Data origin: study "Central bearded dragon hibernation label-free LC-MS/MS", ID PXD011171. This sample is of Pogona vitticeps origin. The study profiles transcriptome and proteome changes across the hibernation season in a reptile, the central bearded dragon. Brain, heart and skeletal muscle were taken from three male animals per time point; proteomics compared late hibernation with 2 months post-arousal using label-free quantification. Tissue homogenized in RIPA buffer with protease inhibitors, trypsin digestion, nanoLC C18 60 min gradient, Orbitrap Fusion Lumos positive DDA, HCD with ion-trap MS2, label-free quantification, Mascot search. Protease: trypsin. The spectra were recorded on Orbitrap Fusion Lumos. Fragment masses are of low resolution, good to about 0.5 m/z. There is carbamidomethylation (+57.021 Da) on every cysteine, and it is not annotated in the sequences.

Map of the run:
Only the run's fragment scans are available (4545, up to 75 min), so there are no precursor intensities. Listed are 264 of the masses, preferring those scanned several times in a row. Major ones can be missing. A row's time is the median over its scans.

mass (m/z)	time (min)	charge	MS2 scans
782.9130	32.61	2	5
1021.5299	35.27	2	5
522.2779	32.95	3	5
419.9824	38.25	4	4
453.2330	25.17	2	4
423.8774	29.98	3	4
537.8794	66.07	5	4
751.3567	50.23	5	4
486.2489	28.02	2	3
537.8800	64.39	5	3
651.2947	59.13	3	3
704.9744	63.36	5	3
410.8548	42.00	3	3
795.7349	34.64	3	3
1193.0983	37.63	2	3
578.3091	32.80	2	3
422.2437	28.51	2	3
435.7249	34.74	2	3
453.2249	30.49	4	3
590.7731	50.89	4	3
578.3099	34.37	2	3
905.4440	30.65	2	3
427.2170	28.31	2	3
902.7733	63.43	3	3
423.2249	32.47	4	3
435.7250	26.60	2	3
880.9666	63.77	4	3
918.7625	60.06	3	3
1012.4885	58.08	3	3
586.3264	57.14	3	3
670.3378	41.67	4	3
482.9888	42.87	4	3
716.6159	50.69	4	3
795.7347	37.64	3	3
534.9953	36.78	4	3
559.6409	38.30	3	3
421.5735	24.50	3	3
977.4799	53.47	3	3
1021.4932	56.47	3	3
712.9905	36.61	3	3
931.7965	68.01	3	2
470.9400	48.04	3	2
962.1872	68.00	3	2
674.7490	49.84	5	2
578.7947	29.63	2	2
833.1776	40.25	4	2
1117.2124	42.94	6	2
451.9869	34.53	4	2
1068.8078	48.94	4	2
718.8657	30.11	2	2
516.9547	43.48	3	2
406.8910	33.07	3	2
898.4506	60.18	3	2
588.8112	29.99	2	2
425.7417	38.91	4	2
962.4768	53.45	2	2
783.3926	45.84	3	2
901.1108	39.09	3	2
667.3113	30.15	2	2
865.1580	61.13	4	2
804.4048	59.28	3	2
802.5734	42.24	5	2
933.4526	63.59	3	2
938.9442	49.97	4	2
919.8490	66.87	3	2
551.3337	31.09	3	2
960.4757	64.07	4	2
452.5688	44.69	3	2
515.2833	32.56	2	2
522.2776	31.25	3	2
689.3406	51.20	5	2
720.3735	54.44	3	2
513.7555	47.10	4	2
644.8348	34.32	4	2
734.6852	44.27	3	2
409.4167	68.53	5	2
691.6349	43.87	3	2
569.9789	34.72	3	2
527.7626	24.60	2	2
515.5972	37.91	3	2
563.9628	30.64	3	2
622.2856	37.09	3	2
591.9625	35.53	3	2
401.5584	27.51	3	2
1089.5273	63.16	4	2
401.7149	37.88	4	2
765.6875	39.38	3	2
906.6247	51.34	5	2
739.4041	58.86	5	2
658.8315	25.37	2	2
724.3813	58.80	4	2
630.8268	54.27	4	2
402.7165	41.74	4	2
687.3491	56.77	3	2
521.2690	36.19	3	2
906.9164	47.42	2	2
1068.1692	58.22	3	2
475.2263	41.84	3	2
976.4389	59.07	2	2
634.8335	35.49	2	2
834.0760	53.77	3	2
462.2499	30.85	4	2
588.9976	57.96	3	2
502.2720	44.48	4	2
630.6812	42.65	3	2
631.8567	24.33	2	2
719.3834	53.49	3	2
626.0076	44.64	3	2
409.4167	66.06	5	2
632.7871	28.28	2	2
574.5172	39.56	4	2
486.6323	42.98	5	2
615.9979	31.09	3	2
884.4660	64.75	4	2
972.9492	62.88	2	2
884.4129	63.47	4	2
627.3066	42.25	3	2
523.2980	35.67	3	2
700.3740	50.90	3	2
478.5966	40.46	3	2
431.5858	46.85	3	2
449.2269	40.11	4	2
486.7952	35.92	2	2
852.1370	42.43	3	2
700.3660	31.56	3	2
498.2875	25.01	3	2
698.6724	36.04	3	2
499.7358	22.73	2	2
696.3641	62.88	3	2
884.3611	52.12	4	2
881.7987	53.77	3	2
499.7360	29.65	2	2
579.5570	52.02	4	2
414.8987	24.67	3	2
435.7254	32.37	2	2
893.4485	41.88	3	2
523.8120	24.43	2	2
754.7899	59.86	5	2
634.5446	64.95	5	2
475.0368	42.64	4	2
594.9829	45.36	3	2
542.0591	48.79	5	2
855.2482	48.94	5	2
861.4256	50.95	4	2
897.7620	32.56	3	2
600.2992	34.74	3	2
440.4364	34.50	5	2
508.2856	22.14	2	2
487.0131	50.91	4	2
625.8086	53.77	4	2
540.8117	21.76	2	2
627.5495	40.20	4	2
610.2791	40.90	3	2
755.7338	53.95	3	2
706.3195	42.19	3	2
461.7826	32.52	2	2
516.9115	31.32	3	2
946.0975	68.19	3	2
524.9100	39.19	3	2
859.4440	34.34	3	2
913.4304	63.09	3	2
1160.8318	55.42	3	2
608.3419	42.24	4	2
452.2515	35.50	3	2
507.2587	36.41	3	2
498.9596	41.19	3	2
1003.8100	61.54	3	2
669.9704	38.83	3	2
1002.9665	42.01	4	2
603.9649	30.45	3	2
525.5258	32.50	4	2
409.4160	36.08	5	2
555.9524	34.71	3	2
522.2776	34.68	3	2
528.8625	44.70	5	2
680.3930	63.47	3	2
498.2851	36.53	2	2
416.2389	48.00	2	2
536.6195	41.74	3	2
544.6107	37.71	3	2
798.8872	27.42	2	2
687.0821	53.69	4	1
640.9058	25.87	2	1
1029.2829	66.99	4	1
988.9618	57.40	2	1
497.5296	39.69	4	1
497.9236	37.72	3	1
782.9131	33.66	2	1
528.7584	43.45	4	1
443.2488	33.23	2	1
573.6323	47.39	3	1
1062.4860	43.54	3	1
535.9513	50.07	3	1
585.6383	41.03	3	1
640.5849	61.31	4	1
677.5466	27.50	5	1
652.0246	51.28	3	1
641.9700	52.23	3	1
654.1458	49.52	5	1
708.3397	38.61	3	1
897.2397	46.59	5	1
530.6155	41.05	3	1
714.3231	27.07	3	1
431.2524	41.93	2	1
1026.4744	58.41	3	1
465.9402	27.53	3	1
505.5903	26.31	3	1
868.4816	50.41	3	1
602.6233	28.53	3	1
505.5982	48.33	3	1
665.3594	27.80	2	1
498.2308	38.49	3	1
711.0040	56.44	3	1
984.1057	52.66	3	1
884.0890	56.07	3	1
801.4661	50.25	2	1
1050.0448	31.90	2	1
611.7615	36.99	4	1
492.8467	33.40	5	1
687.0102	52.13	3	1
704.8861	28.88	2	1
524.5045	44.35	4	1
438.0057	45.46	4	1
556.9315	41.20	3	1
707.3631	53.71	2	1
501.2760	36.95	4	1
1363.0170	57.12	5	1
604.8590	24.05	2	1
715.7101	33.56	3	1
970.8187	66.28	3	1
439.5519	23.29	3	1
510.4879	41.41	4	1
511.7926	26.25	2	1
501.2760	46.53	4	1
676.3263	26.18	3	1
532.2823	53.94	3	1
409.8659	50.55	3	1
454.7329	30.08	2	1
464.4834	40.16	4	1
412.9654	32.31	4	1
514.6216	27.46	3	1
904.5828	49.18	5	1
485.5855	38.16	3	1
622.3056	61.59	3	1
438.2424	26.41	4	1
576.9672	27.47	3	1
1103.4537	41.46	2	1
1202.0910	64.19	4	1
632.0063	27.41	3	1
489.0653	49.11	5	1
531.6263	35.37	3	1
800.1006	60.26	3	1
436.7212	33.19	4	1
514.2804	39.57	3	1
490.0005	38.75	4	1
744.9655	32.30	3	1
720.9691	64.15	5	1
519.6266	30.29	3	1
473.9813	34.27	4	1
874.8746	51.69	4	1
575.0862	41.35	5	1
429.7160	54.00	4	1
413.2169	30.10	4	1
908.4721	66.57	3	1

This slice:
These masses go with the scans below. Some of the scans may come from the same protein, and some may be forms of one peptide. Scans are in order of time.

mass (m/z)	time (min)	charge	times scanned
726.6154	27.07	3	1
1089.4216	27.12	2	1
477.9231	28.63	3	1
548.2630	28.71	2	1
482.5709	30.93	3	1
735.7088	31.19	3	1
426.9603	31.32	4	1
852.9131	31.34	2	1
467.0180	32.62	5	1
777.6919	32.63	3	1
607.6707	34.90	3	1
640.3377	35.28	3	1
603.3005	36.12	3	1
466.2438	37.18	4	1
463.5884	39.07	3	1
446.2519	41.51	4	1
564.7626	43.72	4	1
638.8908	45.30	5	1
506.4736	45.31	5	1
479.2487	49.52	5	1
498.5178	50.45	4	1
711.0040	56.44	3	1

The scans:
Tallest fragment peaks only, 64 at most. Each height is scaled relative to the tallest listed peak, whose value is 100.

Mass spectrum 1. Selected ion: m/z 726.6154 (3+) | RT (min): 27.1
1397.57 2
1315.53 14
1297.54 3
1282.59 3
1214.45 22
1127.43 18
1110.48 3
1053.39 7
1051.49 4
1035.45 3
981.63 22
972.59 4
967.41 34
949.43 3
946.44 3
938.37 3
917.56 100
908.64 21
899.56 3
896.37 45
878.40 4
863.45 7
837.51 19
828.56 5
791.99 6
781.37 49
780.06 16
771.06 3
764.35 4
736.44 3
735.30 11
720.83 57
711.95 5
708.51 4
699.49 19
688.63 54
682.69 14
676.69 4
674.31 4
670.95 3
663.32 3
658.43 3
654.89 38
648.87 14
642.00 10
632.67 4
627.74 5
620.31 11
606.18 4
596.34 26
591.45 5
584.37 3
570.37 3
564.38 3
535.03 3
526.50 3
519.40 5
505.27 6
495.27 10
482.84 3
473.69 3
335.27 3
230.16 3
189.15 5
Sequence: DTKCDDKTSCADGQTCCR, 99%
Source protein: Progranulin isoform X1 (GRN, A0A6J0U195)
Fragment annotation: {"y2": 335.27, "y3": 495.27, "y4": 596.34, "y6": 781.37, "y7": 896.37, "y8": 967.41, "y9": 1127.43, "y9++": 564.38, "y10": 1214.45, "y11": 1315.53, "y11++": 658.43, "y13++": 780.06, "y14++": 837.51, "y15++": 917.56, "y16++": 981.63, "y16+++": 654.89, "y17+++": 688.63, "b4": 505.27, "b5": 620.31, "b6": 735.30, "b7": 863.45, "b8++": 482.84, "b9": 1051.49, "b9++": 526.50, "b11": 1282.59, "b11++": 642.00, "b12": 1397.57, "b12++": 699.49, "b14++": 791.99, "y6-NH3": 764.35, "y7-H2O": 878.40, "y8-H2O": 949.43, "y11-H2O": 1297.54, "y15-H2O++": 908.64, "b8-H2O": 946.44, "a2": 189.15, "y17-H2O+++ or y17-NH3+++": 682.69, "prec-H2O+++": 720.83, "b6 isotope": 736.44}

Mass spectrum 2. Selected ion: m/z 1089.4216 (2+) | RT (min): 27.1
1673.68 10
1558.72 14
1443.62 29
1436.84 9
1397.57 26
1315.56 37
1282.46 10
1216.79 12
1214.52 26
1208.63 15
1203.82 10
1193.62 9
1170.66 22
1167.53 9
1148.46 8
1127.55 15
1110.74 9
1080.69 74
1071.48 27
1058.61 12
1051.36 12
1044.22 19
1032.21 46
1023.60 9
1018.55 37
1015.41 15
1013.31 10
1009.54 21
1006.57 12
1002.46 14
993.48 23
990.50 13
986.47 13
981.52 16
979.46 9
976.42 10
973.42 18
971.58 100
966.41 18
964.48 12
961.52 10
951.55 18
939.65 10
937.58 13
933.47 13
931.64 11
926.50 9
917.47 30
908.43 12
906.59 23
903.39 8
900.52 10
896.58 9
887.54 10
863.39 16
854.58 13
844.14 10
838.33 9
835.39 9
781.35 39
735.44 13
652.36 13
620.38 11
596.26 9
The same neutral mass as scan 1, in a different charge state and at about the same time. Recurring here: scan 1's b12, y4, y6, y9, y10, y11, y15++ and y16++.
Sequence: DTKCDDKTSCADGQTCCR, 99%
Source protein: Progranulin isoform X1 (GRN, A0A6J0U195)
Fragment annotation: {"y4": 596.26, "y6": 781.35, "y9": 1127.55, "y10": 1214.52, "y11": 1315.56, "y12": 1443.62, "y13": 1558.72, "y14": 1673.68, "y15++": 917.47, "y16++": 981.52, "y17++": 1032.21, "b5": 620.38, "b6": 735.44, "b7": 863.39, "b8": 964.48, "b9": 1051.36, "b11": 1282.46, "b12": 1397.57, "a7": 835.39, "prec-H2O++": 1080.69}

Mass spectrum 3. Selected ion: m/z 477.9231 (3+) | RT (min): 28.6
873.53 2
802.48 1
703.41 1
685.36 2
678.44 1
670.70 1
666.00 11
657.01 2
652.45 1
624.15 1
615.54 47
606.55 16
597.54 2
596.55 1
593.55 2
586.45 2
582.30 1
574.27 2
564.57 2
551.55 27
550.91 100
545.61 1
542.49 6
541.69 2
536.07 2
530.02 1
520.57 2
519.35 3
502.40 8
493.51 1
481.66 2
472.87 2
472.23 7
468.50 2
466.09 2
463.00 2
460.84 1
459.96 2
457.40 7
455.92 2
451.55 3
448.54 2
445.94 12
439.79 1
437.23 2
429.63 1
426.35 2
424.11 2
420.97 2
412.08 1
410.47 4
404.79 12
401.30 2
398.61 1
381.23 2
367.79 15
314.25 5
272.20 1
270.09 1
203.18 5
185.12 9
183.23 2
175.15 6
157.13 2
Sequence: TTEPIAGKDRTSR, 99%
Source protein: PALM2-AKAP2 fusion protein isoform X1 (PALM2AKAP2, A0A6J0TGT0)
Fragment annotation: {"y4": 519.35, "y7++": 410.47, "y8++": 445.94, "y10++": 550.91, "y10+++": 367.79, "y11++": 615.54, "y12++": 666.00, "b2": 203.18, "b9++": 457.40, "y1-H2O": 157.13, "y8-NH3": 873.53, "y11-H2O++": 606.55, "y11-H2O+++": 404.79, "y12-H2O++": 657.01, "b2-H2O": 185.12, "b3-H2O": 314.25, "y9++ or y4-NH3": 502.40, "prec-H2O+++": 472.23}

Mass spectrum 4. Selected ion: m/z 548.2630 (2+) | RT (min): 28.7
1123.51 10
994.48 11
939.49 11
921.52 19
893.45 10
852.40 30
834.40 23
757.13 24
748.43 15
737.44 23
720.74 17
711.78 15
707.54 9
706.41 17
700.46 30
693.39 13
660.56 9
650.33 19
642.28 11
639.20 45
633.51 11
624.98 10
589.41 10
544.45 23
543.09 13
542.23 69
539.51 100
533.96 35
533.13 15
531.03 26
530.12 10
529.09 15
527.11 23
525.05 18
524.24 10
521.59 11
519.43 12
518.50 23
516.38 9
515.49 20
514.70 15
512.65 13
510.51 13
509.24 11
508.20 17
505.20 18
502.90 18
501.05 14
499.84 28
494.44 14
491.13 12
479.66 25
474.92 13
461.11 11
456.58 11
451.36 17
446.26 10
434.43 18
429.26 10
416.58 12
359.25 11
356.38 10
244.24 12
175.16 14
Sequence: SRDSPYQSR, 98%
Source protein: Serine/arginine-rich splicing factor 9 (SRSF9, A0ABM5F384)
Fragment annotation: {"y1": 175.16, "y5": 650.33, "y6": 737.44, "y7": 852.40, "b2": 244.24, "b3": 359.25, "b4": 446.26, "b6": 706.41, "b7": 834.40, "b8": 921.52, "b4-NH3": 429.26, "prec-H2O++": 539.51, "b6 isotope": 707.54}

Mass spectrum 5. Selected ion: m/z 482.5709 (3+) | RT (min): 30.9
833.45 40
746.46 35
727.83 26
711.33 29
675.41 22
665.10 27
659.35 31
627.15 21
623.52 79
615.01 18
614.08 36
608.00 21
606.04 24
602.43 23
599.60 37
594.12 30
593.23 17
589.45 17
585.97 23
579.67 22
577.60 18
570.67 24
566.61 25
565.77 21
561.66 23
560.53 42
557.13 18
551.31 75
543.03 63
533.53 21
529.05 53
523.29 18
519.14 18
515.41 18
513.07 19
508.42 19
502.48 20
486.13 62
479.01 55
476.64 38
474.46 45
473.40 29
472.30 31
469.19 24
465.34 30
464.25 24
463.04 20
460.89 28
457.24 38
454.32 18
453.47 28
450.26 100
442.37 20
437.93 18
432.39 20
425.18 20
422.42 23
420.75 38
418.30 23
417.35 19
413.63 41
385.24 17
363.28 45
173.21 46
Sequence: SLSSTHSSPSVNSR, 98%
Source protein: Centrosomal protein of 170 kDa isoform X3 (CEP170, A0ABM5FUV3)
Fragment annotation: {"y6": 659.35, "y7": 746.46, "y8": 833.45, "y8++": 417.35, "y12++": 623.52, "a2": 173.21, "y9++ or b10++": 486.13, "prec-H2O+++": 476.64}

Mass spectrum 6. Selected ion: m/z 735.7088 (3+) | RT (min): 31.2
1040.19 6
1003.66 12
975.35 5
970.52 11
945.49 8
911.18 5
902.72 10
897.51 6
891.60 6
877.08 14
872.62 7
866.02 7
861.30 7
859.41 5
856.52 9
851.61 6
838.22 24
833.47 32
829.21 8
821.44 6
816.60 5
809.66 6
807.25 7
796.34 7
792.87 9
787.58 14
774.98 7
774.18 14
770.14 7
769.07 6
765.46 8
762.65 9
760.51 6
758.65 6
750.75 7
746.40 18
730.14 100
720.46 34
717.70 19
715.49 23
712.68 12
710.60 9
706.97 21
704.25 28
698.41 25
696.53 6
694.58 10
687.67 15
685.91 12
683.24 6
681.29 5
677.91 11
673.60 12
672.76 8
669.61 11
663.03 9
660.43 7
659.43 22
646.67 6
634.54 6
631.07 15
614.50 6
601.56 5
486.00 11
Relative to scan 5, the neutral mass is about 759.41 Da heavier. Recurring here: that scan's y6, y7 and y8.
Sequence: LSDSKTKSLSSTHSSPSVNSR, 90%
Source protein: Centrosomal protein of 170 kDa isoform X3 (CEP170, A0ABM5FUV3)
Fragment annotation: {"y6": 659.43, "y7": 746.40, "y8": 833.47, "y9": 970.52, "y9++": 486.00, "y15++": 787.58, "y16++": 838.22, "y18++": 945.49, "b7": 760.51, "b15++": 774.18, "b17++": 866.02, "b13-H2O++ or b20+++": 677.91, "y6 isotope": 660.43}

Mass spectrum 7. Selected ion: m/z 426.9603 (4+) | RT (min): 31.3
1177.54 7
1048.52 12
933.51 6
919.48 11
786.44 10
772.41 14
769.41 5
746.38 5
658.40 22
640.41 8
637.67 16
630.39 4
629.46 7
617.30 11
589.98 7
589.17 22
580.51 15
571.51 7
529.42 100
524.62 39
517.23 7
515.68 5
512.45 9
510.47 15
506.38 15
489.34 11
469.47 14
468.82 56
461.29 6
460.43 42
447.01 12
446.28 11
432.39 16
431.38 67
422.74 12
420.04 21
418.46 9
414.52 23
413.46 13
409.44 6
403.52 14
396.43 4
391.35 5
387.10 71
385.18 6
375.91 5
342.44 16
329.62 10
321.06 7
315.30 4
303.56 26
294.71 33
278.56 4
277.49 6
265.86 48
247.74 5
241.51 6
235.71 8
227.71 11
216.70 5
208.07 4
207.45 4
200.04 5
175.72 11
Sequence: RHHPEDFQEPEKR, 99%
Source protein: NADH dehydrogenase [ubiquinone] 1 subunit C2 (NDUFC2, A0A6J0V4Y8)
Fragment annotation: {"y2": 303.56, "y4": 529.42, "y5": 658.40, "y6": 786.44, "y7": 933.51, "y8": 1048.52, "y9": 1177.54, "y12+++": 517.23, "b3": 431.38, "b6": 772.41, "b6++": 387.10, "b7": 919.48, "b7++": 460.43, "b8++": 524.62, "b10++": 637.67, "y4-NH3": 512.45, "b3-H2O": 413.46, "b4-H2O": 510.47, "b5++ or y5++": 329.62, "b9++ or y9++": 589.17, "b5-NH3 or y5-H2O": 640.41, "prec-H2O++++": 422.74}

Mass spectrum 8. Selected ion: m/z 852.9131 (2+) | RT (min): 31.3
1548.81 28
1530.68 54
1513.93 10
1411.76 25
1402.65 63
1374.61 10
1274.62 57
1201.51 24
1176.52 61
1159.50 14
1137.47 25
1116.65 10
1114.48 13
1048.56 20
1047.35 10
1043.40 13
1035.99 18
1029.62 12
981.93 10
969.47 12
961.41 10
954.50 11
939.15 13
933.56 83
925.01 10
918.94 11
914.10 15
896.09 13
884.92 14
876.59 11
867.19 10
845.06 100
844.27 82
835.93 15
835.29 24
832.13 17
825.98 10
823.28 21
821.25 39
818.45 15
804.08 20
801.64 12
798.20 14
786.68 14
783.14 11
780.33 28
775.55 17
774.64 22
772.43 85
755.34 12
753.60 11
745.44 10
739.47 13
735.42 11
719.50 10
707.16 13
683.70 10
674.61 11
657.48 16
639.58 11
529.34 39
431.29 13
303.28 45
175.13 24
Same neutral mass as scan 7, in a different charge state and at about the same time. Shared peaks include scan 7's b3, b6, y2, y4, y7 and y8.
Sequence: RHHPEDFQEPEKR, 99%
Source protein: NADH dehydrogenase [ubiquinone] 1 subunit C2 (NDUFC2, A0A6J0V4Y8)
Fragment annotation: {"y1": 175.13, "y2": 303.28, "y4": 529.34, "y7": 933.56, "y8": 1048.56, "y10": 1274.62, "y11": 1411.76, "y12": 1548.81, "b3": 431.29, "b5": 657.48, "b6": 772.43, "b9": 1176.52, "b11": 1402.65, "b12": 1530.68, "b6-NH3": 755.34, "b9-NH3": 1159.50, "prec-H2O++": 844.27}

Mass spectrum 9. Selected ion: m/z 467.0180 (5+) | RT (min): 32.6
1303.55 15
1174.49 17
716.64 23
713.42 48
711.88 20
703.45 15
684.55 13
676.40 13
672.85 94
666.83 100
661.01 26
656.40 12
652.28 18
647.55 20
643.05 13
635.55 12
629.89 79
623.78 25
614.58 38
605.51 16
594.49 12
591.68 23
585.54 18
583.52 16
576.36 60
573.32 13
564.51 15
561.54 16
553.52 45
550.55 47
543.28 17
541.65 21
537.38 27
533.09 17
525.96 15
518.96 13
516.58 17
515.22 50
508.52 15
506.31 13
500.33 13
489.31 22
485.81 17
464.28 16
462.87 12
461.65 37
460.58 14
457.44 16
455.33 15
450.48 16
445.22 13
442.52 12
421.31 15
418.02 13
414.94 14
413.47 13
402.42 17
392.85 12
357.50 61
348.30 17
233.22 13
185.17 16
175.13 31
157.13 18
Sequence: IAMENDDGRTEEEKHSSVQR, 99%
Source protein: Ataxin-2-like protein (ATXN2L, A0A6J0TIW2)
Fragment annotation: {"y1": 175.13, "y3": 402.42, "y4": 489.31, "y5": 576.36, "y6": 713.42, "y6++": 357.50, "y7++": 421.31, "y8++": 485.81, "y9++": 550.55, "y10++": 614.58, "y13+++": 515.22, "y14+++": 553.52, "y16+++": 629.89, "y18+++": 716.64, "b2": 185.17, "b4": 445.22, "b10-H2O++": 543.28, "a2 or y1-H2O": 157.13, "b6-H2O or y11-H2O++": 656.40}

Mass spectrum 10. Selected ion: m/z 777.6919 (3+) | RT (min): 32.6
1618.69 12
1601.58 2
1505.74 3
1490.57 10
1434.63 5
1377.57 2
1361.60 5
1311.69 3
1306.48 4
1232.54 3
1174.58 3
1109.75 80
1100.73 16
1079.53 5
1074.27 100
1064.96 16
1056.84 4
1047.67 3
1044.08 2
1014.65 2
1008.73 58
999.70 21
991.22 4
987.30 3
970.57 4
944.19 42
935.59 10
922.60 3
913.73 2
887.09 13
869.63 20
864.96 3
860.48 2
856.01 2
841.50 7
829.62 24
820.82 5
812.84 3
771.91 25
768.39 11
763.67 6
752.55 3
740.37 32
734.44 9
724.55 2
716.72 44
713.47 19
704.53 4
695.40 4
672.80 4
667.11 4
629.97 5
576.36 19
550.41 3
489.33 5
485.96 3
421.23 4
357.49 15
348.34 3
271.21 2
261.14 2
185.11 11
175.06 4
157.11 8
The same neutral mass as scan 9, at another charge and at about the same time. The peaks in common include scan 9's y4, y5, y6, y6++, y7++, y8++, y9++ and y18+++.
Sequence: IAMENDDGRTEEEKHSSVQR, 99%
Source protein: Ataxin-2-like protein (ATXN2L, A0A6J0TIW2)
Fragment annotation: {"y1": 175.06, "y4": 489.33, "y5": 576.36, "y6": 713.47, "y6++": 357.49, "y7": 841.50, "y7++": 421.23, "y8": 970.57, "y8++": 485.96, "y9++": 550.41, "y14++": 829.62, "y15++": 887.09, "y16++": 944.19, "y17++": 1008.73, "y18++": 1074.27, "y18+++": 716.72, "y19++": 1109.75, "y19+++": 740.37, "b2": 185.11, "b11": 1232.54, "b12": 1361.60, "b13": 1490.57, "b14": 1618.69, "y6-H2O": 695.40, "y11-H2O": 1311.69, "y17-H2O++": 999.70, "y18-H2O++": 1064.96, "y19-H2O++": 1100.73, "b15-H2O++": 869.63}

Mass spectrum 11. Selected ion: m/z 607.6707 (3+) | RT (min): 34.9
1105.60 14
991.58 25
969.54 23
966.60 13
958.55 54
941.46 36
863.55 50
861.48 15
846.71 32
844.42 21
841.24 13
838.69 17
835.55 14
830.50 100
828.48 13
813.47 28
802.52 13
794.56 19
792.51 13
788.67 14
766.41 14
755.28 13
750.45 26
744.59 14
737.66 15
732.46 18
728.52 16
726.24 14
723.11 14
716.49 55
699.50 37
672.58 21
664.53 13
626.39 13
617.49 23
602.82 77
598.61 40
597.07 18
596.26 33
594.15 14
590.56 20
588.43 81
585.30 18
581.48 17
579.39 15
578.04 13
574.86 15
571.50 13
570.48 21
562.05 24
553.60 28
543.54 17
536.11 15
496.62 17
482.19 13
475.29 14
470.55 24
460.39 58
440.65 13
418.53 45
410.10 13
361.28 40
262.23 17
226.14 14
Sequence: KAFKSSTIQNQQVVSR, 99%
Source protein: Wiskott-Aldrich syndrome protein family member (LOC110074267, A0ABM5EVC0)
Fragment annotation: {"y2": 262.23, "y3": 361.28, "y4": 460.39, "y5": 588.43, "y6": 716.49, "y7": 830.50, "y8": 958.55, "y15++": 846.71, "b4": 475.29, "b7": 750.45, "b8": 863.55, "b9": 991.58, "b9++": 496.62, "b10": 1105.60, "b10++": 553.60, "b11++": 617.49, "y7-NH3": 813.47, "b7-H2O": 732.46, "b12-H2O++": 672.58}

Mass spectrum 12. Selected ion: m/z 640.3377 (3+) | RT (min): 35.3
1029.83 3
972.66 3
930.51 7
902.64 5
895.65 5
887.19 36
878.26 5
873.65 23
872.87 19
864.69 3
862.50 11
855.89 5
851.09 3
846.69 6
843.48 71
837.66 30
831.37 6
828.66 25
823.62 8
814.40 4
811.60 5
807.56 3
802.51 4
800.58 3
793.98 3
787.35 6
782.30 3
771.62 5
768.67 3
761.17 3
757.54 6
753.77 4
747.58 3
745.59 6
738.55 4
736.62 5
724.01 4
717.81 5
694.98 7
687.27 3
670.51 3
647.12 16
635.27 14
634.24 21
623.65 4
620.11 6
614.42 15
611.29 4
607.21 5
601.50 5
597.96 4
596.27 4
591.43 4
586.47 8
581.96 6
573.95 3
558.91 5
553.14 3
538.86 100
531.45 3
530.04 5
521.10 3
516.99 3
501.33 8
Sequence: NISERKDYRPETPSVK, 99%
Source protein: PH and SEC7 domain-containing protein 3 isoform X1 (PSD3, A0A6J0U8K8)
Fragment annotation: {"y5": 531.45, "y7": 757.54, "y9++": 538.86, "b7": 843.48, "b15++": 887.19, "b14-H2O++": 828.66, "b14++ or y14-H2O++": 837.66}

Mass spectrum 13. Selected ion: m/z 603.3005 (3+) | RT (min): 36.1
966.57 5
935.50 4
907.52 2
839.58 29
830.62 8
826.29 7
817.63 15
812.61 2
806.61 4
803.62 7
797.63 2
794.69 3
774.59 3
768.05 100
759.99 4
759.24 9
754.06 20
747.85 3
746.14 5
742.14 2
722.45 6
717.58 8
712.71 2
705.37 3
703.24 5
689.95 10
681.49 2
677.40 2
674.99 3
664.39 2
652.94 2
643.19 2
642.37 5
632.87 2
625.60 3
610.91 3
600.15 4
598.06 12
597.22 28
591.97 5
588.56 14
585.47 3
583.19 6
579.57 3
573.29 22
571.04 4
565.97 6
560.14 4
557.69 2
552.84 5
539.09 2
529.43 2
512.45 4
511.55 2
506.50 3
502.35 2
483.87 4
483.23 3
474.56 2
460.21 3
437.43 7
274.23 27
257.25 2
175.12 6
Sequence: ICRQFTEREQGEVR, 99%
Source protein: Ubiquitin carboxyl-terminal hydrolase (UCHL1, A0A6J0T016)
Fragment annotation: {"y1": 175.12, "y5": 588.56, "y6": 717.58, "y7++": 437.43, "y11++": 689.95, "b5": 705.37, "b6": 806.61, "b7": 935.50, "b9++": 610.91, "b10++": 674.99, "b13++": 817.63, "y2 or b2": 274.23, "y12-H2O++ or b12-H2O++": 759.24, "y12++ or b12++": 768.05}

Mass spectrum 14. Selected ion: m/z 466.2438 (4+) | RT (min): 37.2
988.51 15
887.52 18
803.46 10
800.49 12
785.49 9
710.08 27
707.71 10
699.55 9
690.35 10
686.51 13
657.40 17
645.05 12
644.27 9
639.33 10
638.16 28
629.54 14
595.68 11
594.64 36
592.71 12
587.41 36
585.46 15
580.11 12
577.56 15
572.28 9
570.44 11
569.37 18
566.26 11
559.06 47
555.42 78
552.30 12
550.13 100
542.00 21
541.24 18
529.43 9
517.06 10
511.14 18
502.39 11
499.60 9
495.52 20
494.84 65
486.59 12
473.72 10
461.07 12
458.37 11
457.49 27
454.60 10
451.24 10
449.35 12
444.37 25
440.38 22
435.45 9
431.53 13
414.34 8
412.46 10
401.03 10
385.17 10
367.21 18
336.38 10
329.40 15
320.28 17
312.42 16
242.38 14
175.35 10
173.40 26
Sequence: LQSTGTSAQTSNVFKHR, 99%
Source protein: Centrosomal protein of 170 kDa isoform X3 (CEP170, A0ABM5FUV3)
Fragment annotation: {"y1": 175.35, "y3": 440.38, "y4": 587.41, "y5": 686.51, "y6": 800.49, "y6++": 401.03, "y7": 887.52, "y8": 988.51, "y8++": 494.84, "y9++": 559.06, "y10++": 594.64, "y11++": 638.16, "b2": 242.38, "b3": 329.40, "y9-H2O++": 550.13, "b7-H2O": 657.40}

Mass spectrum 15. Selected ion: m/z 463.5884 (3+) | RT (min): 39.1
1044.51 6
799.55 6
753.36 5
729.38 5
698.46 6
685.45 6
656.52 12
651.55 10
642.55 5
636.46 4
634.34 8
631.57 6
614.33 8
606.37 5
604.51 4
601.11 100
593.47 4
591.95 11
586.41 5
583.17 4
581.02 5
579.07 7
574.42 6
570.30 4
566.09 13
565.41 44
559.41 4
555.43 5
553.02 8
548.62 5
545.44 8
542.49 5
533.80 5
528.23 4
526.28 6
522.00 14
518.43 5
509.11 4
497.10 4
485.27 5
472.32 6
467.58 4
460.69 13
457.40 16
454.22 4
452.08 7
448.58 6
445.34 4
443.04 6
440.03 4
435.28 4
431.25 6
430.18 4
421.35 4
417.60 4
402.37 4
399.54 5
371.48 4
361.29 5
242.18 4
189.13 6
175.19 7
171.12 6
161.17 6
Sequence: STASSRTPEAIIR, 99%
Source protein: Centrosomal protein of 170 kDa isoform X3 (CEP170, A0ABM5FUV3)
Fragment annotation: {"y1": 175.19, "y4": 472.32, "y6": 698.46, "y7": 799.55, "y9++": 522.00, "y10++": 565.41, "y11++": 601.11, "y12++": 651.55, "b2": 189.13, "y11-H2O++": 591.95, "b2-H2O": 171.12, "b3-H2O": 242.18, "a2": 161.17}

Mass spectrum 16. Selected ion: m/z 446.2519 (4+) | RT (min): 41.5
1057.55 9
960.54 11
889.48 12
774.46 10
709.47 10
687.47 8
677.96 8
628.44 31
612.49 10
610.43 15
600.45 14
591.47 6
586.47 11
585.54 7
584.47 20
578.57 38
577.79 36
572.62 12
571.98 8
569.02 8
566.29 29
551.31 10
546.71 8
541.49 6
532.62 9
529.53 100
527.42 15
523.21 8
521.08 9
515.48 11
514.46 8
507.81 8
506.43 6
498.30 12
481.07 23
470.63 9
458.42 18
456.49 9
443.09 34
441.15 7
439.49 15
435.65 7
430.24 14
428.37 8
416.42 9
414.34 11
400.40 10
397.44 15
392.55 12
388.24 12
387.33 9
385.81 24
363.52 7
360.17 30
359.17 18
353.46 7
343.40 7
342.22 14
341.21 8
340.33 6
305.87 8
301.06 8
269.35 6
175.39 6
Sequence: SGIRLTPPADSTKVSPR, 99%
Source protein: Centrosomal protein of 170 kDa isoform X3 (CEP170, A0ABM5FUV3)
Fragment annotation: {"y3": 359.17, "y4": 458.42, "y5": 586.47, "y6": 687.47, "y7": 774.46, "y8": 889.48, "y9": 960.54, "y9++": 481.07, "y10": 1057.55, "y10++": 529.53, "y11++": 577.79, "y11+++": 385.81, "b4": 414.34, "b5": 527.42, "b7++": 363.52, "y3-H2O": 341.21, "y3-NH3": 342.22, "y11-H2O++": 569.02, "b6-H2O": 610.43, "a6": 600.45, "b6 or y12++": 628.44}

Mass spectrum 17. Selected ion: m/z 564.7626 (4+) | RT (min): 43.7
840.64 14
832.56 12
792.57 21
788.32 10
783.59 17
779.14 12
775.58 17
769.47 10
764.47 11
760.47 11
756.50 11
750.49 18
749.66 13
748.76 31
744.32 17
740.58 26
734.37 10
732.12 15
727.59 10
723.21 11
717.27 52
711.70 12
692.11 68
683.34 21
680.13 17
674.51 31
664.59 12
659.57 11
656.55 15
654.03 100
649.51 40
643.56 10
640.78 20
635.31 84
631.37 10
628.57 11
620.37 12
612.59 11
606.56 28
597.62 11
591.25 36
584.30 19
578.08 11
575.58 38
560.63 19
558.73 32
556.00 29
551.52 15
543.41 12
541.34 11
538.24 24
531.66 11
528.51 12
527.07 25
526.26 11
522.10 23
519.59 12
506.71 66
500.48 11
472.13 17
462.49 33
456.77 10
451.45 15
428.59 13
Sequence: AKIDMNSNNGCMRDPTLYR, 99%
Source protein: Bifunctional glutamate/proline--tRNA ligase isoform X1 (EPRS1, A0ABM5FM87)
Fragment annotation: {"y5": 649.51, "y6": 764.47, "y9++": 606.56, "y11++": 692.11, "y12++": 748.76, "y13++": 792.57, "b7": 760.47}

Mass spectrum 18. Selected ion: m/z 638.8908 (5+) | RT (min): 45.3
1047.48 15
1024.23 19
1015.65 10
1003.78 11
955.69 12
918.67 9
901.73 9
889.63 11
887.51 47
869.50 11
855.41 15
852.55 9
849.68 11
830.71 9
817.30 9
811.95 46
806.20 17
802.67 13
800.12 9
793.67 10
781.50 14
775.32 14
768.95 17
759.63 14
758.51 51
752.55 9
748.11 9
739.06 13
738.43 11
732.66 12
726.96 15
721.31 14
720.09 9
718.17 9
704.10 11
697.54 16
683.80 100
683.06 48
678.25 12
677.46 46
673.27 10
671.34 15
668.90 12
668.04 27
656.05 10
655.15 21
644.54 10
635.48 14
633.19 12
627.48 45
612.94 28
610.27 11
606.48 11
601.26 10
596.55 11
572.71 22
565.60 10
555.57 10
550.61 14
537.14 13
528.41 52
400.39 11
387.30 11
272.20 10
Sequence: HCDARPLMQAEKPDEGPNPCEMVQQPR, 99%
Source protein: Voltage-dependent calcium channel subunit alpha-2/delta-1 isoform X1 (CACNA2D1, A0ABM5GGN8)
Fragment annotation: {"y2": 272.20, "y3": 400.39, "y4": 528.41, "y5": 627.48, "y6": 758.51, "y7": 887.51, "y8": 1047.48, "b9++": 555.57, "b16++": 918.67, "b18++": 1024.23, "b18+++": 683.06, "b21+++": 811.95, "y7-H2O": 869.50, "prec-H2O^5": 635.48, "y6 isotope": 759.63}

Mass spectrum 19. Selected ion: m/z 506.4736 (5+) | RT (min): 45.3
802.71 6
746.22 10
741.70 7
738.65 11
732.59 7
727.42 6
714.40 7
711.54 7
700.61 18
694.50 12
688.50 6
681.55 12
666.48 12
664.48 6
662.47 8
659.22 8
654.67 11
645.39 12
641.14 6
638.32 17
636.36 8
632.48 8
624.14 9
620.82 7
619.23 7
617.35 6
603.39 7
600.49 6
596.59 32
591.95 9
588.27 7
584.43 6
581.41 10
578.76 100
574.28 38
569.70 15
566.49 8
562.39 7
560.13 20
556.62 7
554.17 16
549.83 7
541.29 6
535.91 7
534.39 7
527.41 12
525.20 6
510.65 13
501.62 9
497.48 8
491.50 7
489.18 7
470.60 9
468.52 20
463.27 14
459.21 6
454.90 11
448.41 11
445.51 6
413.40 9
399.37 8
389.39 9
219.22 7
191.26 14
Sequence: not identified

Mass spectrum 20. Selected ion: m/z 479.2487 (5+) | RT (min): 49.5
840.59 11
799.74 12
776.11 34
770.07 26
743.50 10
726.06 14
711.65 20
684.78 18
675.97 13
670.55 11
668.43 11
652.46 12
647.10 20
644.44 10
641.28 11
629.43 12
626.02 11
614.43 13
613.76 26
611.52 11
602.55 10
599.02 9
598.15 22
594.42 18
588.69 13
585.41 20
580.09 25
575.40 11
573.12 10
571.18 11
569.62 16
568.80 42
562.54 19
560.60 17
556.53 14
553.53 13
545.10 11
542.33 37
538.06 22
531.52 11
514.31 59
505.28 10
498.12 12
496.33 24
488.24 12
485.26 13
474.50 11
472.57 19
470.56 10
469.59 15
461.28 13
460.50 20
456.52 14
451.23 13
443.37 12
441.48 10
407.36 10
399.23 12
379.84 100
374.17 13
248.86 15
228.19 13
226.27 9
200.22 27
Sequence: NILNVCKEAVDLRDANAPHSR, 99%
Source protein: phosphatidylinositol-4,5-bisphosphate 3-kinase (PIK3CA, A0A6J0U1V1)
Fragment annotation: {"y3": 399.23, "y4": 496.33, "y10++": 568.80, "y10+++": 379.84, "y12++": 675.97, "y13++": 711.65, "y14++": 776.11, "b2": 228.19, "a2 or y3++": 200.22}

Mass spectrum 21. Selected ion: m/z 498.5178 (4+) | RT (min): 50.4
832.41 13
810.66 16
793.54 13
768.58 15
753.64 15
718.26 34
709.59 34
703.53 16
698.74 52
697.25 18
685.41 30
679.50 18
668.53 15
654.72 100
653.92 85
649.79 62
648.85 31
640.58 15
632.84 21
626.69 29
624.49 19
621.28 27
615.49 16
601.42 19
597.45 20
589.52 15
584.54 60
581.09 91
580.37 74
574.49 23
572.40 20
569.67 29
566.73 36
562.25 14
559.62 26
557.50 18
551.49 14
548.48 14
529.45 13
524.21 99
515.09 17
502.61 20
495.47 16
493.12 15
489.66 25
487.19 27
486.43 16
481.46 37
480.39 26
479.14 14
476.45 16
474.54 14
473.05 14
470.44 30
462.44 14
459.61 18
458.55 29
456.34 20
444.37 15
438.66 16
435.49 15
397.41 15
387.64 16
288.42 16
Sequence: IKEDAQFLERTSDAVIR, 99%
Source protein: PH and SEC7 domain-containing protein 3 isoform X1 (PSD3, A0A6J0U8K8)
Fragment annotation: {"y9++": 524.21, "y10++": 580.37, "y11++": 653.92, "y12++": 718.26, "y13++": 753.64, "b6": 685.41, "b7": 832.41}

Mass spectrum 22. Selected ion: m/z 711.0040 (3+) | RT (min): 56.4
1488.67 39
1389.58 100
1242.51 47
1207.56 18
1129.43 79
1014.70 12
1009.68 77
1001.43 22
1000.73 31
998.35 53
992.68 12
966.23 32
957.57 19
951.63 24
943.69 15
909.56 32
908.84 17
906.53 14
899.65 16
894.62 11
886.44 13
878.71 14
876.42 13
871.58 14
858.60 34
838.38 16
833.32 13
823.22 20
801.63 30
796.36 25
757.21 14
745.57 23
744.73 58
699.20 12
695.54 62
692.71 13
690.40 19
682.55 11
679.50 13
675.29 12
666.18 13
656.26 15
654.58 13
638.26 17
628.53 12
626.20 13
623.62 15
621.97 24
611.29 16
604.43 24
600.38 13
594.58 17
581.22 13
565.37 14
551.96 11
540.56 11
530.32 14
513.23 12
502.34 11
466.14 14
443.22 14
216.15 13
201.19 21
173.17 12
Sequence: ISNTNLVFIMSDSKDMCR, 99%
Source protein: Voltage-dependent calcium channel subunit alpha-2/delta-1 isoform X1 (CACNA2D1, A0ABM5GGN8)
Fragment annotation: {"y3": 466.14, "y4": 581.22, "y6": 796.36, "y8": 998.35, "y9": 1129.43, "y9++": 565.37, "y10": 1242.51, "y10++": 621.97, "y11": 1389.58, "y11++": 695.54, "y12": 1488.67, "y12++": 744.73, "y13++": 801.63, "y14++": 858.60, "y15++": 908.84, "y16++": 966.23, "y17++": 1009.68, "b2": 201.19, "b5": 530.32, "b11++": 611.29, "b15++": 833.32, "b5-NH3": 513.23, "b6-NH3": 626.20, "a2": 173.17}

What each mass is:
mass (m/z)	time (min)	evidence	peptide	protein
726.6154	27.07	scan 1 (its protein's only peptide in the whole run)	DTKCDDKTSCADGQTCCR	GRN (rests on one peptide)
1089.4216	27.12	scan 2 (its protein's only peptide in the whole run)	DTKCDDKTSCADGQTCCR	GRN (rests on one peptide)
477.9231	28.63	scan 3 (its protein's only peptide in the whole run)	TTEPIAGKDRTSR	PALM2AKAP2 (rests on one peptide)
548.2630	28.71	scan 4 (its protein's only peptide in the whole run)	SRDSPYQSR	SRSF9 (rests on one peptide)
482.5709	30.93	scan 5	SLSSTHSSPSVNSR	CEP170
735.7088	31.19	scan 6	LSDSKTKSLSSTHSSPSVNSR	CEP170
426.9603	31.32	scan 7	RHHPEDFQEPEKR	NDUFC2
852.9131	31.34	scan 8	RHHPEDFQEPEKR	NDUFC2
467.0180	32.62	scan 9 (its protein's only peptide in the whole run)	IAMENDDGRTEEEKHSSVQR	ATXN2L (rests on one peptide)
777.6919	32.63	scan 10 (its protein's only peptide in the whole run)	IAMENDDGRTEEEKHSSVQR	ATXN2L (rests on one peptide)
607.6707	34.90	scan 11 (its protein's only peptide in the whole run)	KAFKSSTIQNQQVVSR	Wiskott-Aldrich syndrome protein family member (A0ABM5EVC0) (rests on one peptide)
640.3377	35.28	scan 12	NISERKDYRPETPSVK	PSD3
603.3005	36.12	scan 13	ICRQFTEREQGEVR	UCHL1
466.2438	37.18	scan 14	LQSTGTSAQTSNVFKHR	CEP170
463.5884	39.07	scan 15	STASSRTPEAIIR	CEP170
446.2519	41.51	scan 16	SGIRLTPPADSTKVSPR	CEP170
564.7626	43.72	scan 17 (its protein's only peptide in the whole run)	AKIDMNSNNGCMRDPTLYR	EPRS1 (rests on one peptide)
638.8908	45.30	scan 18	HCDARPLMQAEKPDEGPNPCEMVQQPR	CACNA2D1
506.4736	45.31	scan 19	unlabelled	-
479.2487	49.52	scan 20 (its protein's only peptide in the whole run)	NILNVCKEAVDLRDANAPHSR	PIK3CA (rests on one peptide)
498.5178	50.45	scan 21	IKEDAQFLERTSDAVIR	PSD3
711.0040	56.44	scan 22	ISNTNLVFIMSDSKDMCR	CACNA2D1

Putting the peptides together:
- Scans 5, 6, 14, 15 and 16: 5 peptides of Centrosomal protein of 170 kDa isoform X3 (CEP170, A0ABM5FUV3). These scans cover residues 1234-1263, 1272-1292 and 1331-1347 of its 1655 residues.
- Scans 12 and 21: 2 peptides of PH and SEC7 domain-containing protein 3 isoform X1 (PSD3, A0A6J0U8K8). These scans cover residues 462-478 and 994-1009 of its 1013 residues.
- Scans 18 and 22: 2 peptides of Voltage-dependent calcium channel subunit alpha-2/delta-1 isoform X1 (CACNA2D1, A0ABM5GGN8). These scans cover residues 1009-1053 of its 1116 residues.